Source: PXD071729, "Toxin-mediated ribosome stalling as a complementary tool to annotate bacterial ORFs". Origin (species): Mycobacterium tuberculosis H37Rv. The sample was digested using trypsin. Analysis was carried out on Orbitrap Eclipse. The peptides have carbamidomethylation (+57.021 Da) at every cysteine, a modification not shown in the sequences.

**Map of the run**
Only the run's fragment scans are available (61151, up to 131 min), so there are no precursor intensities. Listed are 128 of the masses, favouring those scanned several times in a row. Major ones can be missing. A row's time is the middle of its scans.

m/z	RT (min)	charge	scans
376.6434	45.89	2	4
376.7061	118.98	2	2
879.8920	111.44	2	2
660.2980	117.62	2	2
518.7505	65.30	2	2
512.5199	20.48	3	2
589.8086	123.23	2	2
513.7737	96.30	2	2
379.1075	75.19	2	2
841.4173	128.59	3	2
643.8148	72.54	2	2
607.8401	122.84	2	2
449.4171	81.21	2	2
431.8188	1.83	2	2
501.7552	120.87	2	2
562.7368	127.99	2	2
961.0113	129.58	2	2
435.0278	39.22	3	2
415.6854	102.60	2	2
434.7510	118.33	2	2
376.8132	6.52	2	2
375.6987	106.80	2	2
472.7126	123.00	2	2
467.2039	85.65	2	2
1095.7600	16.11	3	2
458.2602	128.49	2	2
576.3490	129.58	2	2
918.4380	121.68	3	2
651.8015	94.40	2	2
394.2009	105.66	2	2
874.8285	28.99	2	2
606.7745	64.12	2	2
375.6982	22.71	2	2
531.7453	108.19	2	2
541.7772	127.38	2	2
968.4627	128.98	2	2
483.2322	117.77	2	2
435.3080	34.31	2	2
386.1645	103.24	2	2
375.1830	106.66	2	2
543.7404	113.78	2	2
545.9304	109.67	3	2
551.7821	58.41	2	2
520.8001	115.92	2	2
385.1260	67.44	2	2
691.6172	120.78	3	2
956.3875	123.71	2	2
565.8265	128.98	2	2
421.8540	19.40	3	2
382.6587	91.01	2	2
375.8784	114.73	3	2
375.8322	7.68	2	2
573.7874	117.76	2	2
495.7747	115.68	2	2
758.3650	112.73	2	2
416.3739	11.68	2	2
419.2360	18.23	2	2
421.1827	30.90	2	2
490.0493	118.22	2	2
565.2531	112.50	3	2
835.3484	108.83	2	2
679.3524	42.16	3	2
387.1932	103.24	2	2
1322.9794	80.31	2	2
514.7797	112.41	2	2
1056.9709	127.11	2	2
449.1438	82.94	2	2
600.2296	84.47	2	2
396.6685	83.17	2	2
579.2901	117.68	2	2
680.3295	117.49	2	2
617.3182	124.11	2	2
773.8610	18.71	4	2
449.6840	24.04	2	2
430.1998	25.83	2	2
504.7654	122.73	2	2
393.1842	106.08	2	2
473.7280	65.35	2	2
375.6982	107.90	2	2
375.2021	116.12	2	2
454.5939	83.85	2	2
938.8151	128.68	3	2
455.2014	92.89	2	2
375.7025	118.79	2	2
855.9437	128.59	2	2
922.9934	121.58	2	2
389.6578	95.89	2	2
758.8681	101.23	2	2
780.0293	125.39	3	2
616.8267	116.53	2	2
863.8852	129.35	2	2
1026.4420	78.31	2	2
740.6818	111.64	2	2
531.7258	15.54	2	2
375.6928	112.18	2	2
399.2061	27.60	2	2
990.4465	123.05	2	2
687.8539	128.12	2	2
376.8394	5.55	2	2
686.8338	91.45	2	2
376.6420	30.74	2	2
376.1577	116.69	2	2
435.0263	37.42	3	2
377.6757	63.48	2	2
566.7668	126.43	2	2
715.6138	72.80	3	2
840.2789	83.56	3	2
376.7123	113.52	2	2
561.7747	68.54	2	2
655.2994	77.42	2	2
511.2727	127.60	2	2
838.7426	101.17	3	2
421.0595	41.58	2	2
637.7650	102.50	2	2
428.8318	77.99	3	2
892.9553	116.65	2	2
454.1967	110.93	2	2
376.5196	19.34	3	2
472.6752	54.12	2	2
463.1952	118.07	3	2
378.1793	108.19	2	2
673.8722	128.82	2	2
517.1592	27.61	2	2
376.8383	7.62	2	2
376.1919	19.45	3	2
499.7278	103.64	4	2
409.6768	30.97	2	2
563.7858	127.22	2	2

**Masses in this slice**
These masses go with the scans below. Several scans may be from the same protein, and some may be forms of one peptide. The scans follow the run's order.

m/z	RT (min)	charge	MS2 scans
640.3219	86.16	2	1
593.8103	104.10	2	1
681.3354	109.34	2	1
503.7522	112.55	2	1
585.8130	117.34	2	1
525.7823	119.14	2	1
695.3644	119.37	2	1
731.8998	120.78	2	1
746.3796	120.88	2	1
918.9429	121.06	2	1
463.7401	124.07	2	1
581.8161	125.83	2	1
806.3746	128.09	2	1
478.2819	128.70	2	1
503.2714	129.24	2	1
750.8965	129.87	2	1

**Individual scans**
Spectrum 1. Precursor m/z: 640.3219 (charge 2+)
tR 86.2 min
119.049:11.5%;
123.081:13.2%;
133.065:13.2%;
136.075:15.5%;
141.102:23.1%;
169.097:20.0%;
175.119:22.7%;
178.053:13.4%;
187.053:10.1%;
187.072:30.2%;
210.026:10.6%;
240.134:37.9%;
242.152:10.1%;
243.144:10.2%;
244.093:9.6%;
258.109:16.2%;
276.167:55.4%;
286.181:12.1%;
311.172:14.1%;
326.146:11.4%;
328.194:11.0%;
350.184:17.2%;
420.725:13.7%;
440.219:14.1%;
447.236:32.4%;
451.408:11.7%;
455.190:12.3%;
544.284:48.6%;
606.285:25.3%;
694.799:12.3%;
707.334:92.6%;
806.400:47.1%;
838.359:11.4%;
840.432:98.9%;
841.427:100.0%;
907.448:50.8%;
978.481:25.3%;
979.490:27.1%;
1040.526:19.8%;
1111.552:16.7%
Top hit: APAAQ[+0.9840]PAQPGSAGR
Match confidence: near certain
Fragment matches: 141.102 (a2), 169.097 (b2), 175.119 (y1), 240.134 (b3), 311.172 (b4), 420.725 (y9^2), 440.219 (b5), 447.236 (y5), 544.284 (y6), 840.432 (y9), 1040.526 (y11), 1111.552 (y12)

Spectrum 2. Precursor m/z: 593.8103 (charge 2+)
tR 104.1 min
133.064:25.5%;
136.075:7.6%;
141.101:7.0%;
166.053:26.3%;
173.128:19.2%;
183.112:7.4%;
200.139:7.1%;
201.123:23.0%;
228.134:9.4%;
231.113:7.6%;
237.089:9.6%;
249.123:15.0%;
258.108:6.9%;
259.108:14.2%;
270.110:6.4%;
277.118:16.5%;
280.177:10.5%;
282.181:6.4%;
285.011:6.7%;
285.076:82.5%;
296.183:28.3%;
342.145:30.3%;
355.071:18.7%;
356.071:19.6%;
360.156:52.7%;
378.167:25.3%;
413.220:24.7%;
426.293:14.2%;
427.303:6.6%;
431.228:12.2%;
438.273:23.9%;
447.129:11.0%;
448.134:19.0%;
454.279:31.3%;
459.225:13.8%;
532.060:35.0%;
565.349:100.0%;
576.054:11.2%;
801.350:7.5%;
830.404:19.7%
Top hit: QVLPALAAEGAM[+15.9949]
Match confidence: toss-up
Fragment matches: 166.053 (y1), 200.139 (a2), 228.134 (b2), 237.089 (y2), 438.273 (b4)

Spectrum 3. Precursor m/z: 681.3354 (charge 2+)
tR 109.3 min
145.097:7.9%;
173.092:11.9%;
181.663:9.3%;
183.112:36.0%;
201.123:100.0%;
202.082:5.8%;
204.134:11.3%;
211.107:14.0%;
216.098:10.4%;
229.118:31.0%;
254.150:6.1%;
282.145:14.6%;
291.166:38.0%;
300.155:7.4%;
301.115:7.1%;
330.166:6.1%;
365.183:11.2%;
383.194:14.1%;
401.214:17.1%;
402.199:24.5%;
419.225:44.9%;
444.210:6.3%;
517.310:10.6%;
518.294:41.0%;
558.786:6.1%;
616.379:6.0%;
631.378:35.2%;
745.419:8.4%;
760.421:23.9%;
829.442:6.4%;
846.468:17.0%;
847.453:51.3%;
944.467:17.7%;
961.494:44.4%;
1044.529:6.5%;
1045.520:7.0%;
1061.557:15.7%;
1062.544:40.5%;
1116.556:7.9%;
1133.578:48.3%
Top hit: NGESQTEVTLQR
Match confidence: very likely
Fragment matches: 301.115 (b3), 517.310 (y4), 616.379 (y5), 745.419 (y6), 829.442 (y7-NH3), 846.468 (y7), 1044.529 (y9-NH3), 1061.557 (y9)
Probable co-eluting peptide: EVATNSELVQSGK, charge 2, m/z 681.35; its peaks: 204.134 (y2), 229.118 (b2), 291.166 (y3), 300.155 (b3), 419.225 (y4), 518.294 (y5), 631.378 (y6), 760.421 (y7), 847.453 (y8), 961.494 (y9), 1062.544 (y10), 1133.578 (y11)

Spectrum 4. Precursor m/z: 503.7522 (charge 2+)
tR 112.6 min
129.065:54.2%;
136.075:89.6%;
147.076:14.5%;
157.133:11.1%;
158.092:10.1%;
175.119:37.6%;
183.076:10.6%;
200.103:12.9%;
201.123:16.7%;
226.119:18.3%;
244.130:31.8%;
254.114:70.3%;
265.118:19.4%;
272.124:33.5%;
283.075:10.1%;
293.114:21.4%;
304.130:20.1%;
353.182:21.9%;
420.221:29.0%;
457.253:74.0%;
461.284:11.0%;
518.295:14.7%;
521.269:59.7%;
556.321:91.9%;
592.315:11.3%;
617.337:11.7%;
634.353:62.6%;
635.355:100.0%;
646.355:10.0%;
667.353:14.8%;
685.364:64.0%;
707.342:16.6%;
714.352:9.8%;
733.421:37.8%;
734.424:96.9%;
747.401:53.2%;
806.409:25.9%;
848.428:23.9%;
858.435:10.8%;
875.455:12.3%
Top hit: GTYEVGRPQ
Match confidence: near certain
Fragment matches: 129.065 (y1-H2O), 136.075 (imm(Y)), 147.076 (y1), 226.119 (y2-H2O), 244.130 (y2), 304.130 (b3-H2O), 457.253 (y4), 556.321 (y5), 667.353 (y6-H2O), 685.364 (y6), 848.428 (y7)

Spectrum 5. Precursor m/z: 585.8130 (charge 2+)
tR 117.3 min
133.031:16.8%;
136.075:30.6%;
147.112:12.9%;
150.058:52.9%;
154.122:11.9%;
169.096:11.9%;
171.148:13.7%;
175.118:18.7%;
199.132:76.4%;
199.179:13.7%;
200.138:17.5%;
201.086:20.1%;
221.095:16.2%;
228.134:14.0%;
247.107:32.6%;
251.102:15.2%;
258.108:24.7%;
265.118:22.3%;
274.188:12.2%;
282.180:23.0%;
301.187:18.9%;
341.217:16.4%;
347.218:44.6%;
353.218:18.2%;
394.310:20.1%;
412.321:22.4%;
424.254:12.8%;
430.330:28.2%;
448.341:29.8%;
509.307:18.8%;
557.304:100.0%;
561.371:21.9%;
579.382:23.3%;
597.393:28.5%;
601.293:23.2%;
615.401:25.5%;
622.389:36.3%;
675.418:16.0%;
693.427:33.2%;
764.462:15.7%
Top hit: QVLPALAAEGAM
Match confidence: near certain
Fragment matches: 150.058 (y1), 200.138 (a2), 221.095 (y2), 228.134 (b2), 258.108 (internal AEG), 282.180 (internal LPA), 341.217 (b3), 353.218 (internal PALA), 424.254 (internal PALAA), 509.307 (b5), 622.389 (b6), 675.418 (b7-H2O), 693.427 (b7), 764.462 (b8)

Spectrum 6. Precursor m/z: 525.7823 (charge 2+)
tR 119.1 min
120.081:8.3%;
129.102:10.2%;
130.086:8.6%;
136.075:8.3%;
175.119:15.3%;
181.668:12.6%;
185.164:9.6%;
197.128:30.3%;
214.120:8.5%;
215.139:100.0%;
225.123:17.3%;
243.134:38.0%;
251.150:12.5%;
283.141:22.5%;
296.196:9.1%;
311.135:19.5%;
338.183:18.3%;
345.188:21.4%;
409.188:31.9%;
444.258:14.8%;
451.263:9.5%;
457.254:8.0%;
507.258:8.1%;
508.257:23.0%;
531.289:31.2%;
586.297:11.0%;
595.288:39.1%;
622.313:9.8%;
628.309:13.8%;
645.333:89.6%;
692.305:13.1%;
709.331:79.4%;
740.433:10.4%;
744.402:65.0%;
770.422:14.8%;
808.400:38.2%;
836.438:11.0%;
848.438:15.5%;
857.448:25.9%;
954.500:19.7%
Top hit: [-17.0265]-QAGAASLHLSL
Match confidence: toss-up
Fragment matches: 283.141 (a4), 311.135 (b4), 451.263 (y4-H2O), 740.433 (y7)
Probable co-eluting peptide: ELVNSVSM[+15.9949]R, charge 2, m/z 525.77; its peaks: 175.119 (y1), 243.134 (b2), 409.188 (y3), 508.257 (y4), 595.288 (y5), 709.331 (y6), 808.400 (y7)

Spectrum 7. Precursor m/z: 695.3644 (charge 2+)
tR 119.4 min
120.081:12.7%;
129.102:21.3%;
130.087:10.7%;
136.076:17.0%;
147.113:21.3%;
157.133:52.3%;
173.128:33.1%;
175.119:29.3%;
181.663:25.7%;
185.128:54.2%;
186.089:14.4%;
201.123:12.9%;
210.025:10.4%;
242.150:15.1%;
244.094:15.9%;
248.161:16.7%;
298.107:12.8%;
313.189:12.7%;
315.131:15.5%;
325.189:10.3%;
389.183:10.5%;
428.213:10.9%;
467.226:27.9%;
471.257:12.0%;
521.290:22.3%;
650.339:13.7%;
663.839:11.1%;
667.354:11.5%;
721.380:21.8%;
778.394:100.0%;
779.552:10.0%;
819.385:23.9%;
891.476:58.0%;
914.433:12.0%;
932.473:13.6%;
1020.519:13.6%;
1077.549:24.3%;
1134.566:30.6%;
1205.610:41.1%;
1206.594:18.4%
Top hit: LAAGGELGAESSVTK
Match confidence: near certain
Fragment matches: 129.102 (y1-H2O), 130.087 (y1-NH3), 147.113 (y1), 157.133 (a2), 173.128 (internal VT-CO), 185.128 (b2), 186.089 (internal AGG), 201.123 (internal VT), 242.150 (internal LGA), 244.094 (internal GGE), 248.161 (y2), 313.189 (b4), 315.131 (internal AGGE), 521.290 (y5), 650.339 (y6), 721.380 (y7), 778.394 (y8), 891.476 (y9), 1020.519 (y10), 1077.549 (y11), 1134.566 (y12), 1205.610 (y13)

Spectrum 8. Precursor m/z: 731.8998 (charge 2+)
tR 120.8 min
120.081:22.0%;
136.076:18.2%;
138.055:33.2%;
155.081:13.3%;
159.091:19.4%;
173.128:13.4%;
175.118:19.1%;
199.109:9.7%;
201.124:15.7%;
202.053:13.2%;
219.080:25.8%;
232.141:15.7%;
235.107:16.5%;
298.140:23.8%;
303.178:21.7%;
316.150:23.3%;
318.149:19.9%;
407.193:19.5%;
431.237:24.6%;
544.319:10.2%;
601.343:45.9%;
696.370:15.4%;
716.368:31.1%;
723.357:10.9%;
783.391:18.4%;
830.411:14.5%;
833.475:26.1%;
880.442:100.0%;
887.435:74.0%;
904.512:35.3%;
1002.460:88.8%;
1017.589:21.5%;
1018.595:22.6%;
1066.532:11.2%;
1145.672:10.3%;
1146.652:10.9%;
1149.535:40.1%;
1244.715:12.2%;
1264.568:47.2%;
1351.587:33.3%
Top hit: AM[+15.9949]VQLATAASGTVVK
Match confidence: very likely
Fragment matches: 155.081 (b2-CH4SO), 219.080 (b2), 318.149 (b3), 696.370 (y14^2), 833.475 (y9), 904.512 (y10), 1017.589 (y11), 1018.595 (y11 iso1), 1145.672 (y12), 1244.715 (y13)
Probable co-eluting peptide: ISDFDGNDGLQAGR, charge 2, m/z 732.84; its peaks: 175.118 (y1), 201.124 (b2), 232.141 (y2), 303.178 (y3), 316.150 (b3), 431.237 (y4), 544.319 (y5), 601.343 (y6), 716.368 (y7), 830.411 (y8), 887.435 (y9), 1002.460 (y10), 1149.535 (y11), 1351.587 (y13)

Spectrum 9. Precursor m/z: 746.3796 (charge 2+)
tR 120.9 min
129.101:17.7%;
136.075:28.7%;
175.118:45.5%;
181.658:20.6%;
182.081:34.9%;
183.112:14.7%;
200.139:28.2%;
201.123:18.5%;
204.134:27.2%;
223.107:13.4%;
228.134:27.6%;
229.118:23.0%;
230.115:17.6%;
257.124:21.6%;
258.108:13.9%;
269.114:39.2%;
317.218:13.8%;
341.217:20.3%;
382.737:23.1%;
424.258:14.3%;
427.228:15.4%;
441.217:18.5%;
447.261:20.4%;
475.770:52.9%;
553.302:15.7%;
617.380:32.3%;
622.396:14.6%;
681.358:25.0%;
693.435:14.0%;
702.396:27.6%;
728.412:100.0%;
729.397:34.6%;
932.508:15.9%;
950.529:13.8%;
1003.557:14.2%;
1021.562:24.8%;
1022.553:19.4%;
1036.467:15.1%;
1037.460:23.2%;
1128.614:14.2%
Against scan 5, the neutral mass is about 321.13 Da heavier. Recurring here: that scan's b2, b3, b6 and b7.
Top hit: QVLPALAAEGAMASY
Match confidence: near certain
Fragment matches: 136.075 (imm(Y)), 182.081 (y1), 200.139 (a2), 228.134 (b2), 258.108 (internal AEG), 269.114 (y2), 341.217 (b3), 424.258 (internal PALAA), 553.302 (internal PALAAE), 622.396 (b6), 693.435 (b7), 932.508 (b10-H2O), 950.529 (b10), 1003.557 (b11-H2O), 1021.562 (b11), 1036.467 (y11-H2O)

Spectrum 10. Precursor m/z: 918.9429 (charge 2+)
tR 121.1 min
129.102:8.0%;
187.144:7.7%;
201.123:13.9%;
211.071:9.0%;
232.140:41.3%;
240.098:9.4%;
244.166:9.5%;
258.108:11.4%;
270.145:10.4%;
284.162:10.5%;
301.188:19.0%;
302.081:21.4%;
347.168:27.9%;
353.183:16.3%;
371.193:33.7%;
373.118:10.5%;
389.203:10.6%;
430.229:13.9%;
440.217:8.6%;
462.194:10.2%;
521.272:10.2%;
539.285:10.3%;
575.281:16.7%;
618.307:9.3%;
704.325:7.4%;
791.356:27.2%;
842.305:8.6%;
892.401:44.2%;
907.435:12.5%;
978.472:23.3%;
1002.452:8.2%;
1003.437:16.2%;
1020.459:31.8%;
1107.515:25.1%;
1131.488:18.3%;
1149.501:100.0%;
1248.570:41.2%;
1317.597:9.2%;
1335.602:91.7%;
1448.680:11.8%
Top hit: LSSTLSVEQTSELDDGR
Match confidence: near certain
Fragment matches: 201.123 (b2), 232.140 (y2), 240.098 (internal EQ-H2O), 258.108 (internal EQ), 270.145 (b3-H2O), 347.168 (y3), 371.193 (b4-H2O), 389.203 (b4), 462.194 (y4), 575.281 (y5), 704.325 (y6), 791.356 (y7), 892.401 (y8), 1002.452 (y9-H2O), 1003.437 (y9-NH3), 1020.459 (y9), 1131.488 (y10-H2O), 1149.501 (y10), 1248.570 (y11), 1317.597 (y12-H2O), 1335.602 (y12), 1448.680 (y13)

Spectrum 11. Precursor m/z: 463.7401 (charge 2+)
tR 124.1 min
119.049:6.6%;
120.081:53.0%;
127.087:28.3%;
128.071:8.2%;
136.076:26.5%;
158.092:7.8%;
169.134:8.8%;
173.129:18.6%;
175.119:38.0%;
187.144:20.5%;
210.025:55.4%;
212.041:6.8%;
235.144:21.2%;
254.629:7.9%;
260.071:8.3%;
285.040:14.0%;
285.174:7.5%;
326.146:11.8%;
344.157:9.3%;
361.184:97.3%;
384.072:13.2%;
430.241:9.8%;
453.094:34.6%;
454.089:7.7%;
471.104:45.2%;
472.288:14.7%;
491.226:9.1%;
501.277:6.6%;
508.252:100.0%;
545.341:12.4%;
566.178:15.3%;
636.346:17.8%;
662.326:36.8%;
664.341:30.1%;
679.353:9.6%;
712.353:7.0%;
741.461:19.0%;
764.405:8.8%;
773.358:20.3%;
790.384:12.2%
Top hit: YVYAPTGR
Match confidence: near certain
Fragment matches: 136.076 (imm(Y)), 158.092 (y1-NH3), 175.119 (y1), 235.144 (a2), 430.241 (y4), 501.277 (y5), 664.341 (y6)

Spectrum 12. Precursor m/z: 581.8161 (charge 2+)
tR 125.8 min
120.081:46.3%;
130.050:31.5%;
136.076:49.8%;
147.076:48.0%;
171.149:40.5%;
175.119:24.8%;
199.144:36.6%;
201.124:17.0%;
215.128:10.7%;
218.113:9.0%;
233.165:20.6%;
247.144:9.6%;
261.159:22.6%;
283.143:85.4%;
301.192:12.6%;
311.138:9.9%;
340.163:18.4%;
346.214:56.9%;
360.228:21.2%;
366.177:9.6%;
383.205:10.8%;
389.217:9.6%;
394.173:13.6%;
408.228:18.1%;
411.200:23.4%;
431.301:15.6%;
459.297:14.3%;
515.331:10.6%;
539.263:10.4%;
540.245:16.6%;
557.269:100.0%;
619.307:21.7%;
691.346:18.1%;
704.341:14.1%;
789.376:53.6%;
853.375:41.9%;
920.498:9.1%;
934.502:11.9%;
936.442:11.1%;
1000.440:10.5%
Top hit: VVFLFPGQGAQ
Match confidence: near certain
Fragment matches: 120.081 (imm(F)), 130.050 (y1-NH3), 147.076 (y1), 171.149 (a2), 199.144 (b2), 218.113 (y2), 233.165 (internal FL-CO), 247.144 (internal VF), 261.159 (internal FL), 283.143 (internal PGQ), 340.163 (internal PGQG), 346.214 (b3), 360.228 (internal VFL), 408.228 (internal FLF), 411.200 (internal PGQGA), 431.301 (a4), 459.297 (b4), 540.245 (y6-NH3), 557.269 (y6), 704.341 (y7)

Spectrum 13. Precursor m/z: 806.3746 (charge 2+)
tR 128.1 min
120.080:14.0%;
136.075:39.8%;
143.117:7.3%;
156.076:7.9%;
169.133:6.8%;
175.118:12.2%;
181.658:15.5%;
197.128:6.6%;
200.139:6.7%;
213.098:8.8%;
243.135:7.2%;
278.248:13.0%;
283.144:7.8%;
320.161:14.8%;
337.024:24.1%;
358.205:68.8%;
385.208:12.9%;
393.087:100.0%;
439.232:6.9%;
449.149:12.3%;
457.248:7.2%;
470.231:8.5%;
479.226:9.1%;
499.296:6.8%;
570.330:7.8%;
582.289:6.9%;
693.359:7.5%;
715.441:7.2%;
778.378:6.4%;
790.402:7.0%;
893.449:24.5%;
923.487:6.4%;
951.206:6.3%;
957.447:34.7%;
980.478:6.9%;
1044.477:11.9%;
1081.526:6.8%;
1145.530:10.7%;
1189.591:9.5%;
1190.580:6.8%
Top hit: VGYFTSPGSM[+15.9949]VSAVGH
Match confidence: very likely
Fragment matches: 120.080 (imm(F)), 136.075 (imm(Y)), 156.076 (y1), 213.098 (y2), 320.161 (b3), 470.231 (y5), 479.226 (y10^2), 893.449 (y10-CH4SO), 957.447 (y10), 980.478 (y11-CH4SO), 1044.477 (y11), 1081.526 (y12-CH4SO), 1145.530 (y12)

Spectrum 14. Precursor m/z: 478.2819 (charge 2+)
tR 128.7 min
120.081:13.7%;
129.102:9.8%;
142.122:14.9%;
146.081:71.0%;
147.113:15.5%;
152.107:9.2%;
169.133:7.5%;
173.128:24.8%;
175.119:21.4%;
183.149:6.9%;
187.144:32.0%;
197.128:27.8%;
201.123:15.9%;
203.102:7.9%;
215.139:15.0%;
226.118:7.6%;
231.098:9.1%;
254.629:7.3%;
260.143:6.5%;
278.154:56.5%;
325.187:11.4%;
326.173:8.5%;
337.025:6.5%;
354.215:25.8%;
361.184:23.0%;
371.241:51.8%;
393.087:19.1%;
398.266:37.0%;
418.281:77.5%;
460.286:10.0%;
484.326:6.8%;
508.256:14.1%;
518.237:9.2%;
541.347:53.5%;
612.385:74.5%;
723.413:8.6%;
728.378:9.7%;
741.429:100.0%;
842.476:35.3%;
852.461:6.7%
Top hit: LTEAGIPVR
Match confidence: near certain
Fragment matches: 175.119 (y1), 187.144 (a2), 197.128 (b2-H2O), 203.102 (internal TE-CO), 215.139 (b2), 231.098 (internal TE), 326.173 (b3-H2O), 354.215 (y3-NH3), 371.241 (y3), 484.326 (y4), 541.347 (y5), 612.385 (y6), 723.413 (y7-H2O), 741.429 (y7), 842.476 (y8)

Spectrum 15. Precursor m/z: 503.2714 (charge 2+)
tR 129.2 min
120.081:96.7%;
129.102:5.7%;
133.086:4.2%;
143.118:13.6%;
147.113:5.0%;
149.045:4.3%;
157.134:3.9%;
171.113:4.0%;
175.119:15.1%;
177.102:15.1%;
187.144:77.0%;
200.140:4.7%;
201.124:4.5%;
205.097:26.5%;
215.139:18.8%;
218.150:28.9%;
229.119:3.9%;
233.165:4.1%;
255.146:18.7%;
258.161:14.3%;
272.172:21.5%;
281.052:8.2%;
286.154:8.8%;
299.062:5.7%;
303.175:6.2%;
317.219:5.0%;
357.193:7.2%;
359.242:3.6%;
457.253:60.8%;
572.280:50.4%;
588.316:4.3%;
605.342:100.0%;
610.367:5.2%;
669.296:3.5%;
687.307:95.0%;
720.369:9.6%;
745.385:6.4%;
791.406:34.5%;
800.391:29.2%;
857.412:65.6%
Top hit: TLADPAYVR
Match confidence: near certain
Fragment matches: 175.119 (y1), 187.144 (a2), 215.139 (b2), 303.175 (y5^2), 588.316 (y5-NH3), 605.342 (y5), 720.369 (y6), 791.406 (y7)
Probable co-eluting peptide: FGLDDGQPR, charge 2, m/z 502.74; its peaks: 205.097 (b2), 272.172 (y2), 457.253 (y4), 572.280 (y5), 687.307 (y6), 800.391 (y7), 857.412 (y8)

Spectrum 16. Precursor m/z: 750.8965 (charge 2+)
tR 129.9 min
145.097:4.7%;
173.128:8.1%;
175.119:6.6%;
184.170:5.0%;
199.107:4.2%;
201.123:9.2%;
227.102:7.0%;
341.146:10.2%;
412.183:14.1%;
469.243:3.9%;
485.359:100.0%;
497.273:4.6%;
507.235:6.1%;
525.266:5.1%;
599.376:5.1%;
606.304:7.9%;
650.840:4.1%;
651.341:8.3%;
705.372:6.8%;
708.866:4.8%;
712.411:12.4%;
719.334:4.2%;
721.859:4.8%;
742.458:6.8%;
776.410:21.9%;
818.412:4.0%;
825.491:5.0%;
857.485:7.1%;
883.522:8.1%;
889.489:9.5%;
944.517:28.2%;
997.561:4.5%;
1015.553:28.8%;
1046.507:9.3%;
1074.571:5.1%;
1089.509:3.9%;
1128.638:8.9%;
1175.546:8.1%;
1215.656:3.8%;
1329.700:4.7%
Top hit: SIPENAIAVVGM[+15.9949]AGR
Match confidence: near certain
Fragment matches: 173.128 (a2), 175.119 (y1), 201.123 (b2), 341.146 (internal PEN), 412.183 (internal PENA), 507.235 (y5), 525.266 (internal PENAI), 606.304 (y6), 650.840 (y13^2), 705.372 (y7), 712.411 (y8-CH4SO), 776.410 (y8), 825.491 (y9-CH4SO), 889.489 (y9), 1074.571 (y11)
Probable co-eluting peptide: TAGGSLASDAQLAALR, charge 2, m/z 751.40; its peaks: 742.458 (y7), 857.485 (y8), 944.517 (y9), 1015.553 (y10), 1128.638 (y11)

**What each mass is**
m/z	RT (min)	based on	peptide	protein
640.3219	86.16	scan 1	APAAQ[+0.9840]PAQPGSAGR	GCN5-related N-acetyltransferase (I6XW38)
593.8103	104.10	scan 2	QVLPALAAEGAM[+15.9949] (only a guess)	fadE25, if the peptide is right
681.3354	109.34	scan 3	NGESQTEVTLQR	ppsE
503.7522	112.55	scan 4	GTYEVGRPQ	Rv2091c
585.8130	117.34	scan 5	QVLPALAAEGAM	fadE25
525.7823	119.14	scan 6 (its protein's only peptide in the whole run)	[-17.0265]-QAGAASLHLSL (uncertain)	rpe, if the peptide is right (rests on one peptide)
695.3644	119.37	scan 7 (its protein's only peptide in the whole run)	LAAGGELGAESSVTK	fadE31 (rests on one peptide)
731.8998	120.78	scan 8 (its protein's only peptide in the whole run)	AM[+15.9949]VQLATAASGTVVK	Rv1287 (rests on one peptide)
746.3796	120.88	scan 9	QVLPALAAEGAMASY	fadE25
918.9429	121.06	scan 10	LSSTLSVEQTSELDDGR	ppsE
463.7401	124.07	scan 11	YVYAPTGR	ppsE
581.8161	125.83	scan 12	VVFLFPGQGAQ	ppsE
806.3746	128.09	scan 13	VGYFTSPGSM[+15.9949]VSAVGH	ppsE
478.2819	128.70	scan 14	LTEAGIPVR	ppsE
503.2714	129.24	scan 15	TLADPAYVR	ppsE
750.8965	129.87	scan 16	SIPENAIAVVGM[+15.9949]AGR	ppsE

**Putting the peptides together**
- Scans 3, 10, 11, 12, 13, 14, 15 and 16: 8 peptides of Phenolphthiocerol/phthiocerol polyketide synthase subunit E (ppsE, P9WQE1). These scans cover residues 2-16, 54-62, 219-234, 550-560, 723-731, 930-941, 1245-1261 and 1356-1363 of its 1488 residues.
- Scans 5 and 9: 2 peptides of Probable acyl-CoA dehydrogenase FadE25 (fadE25, P9WQG1). These scans cover residues 118-132 of its 389 residues. Scan 2 may belong here too.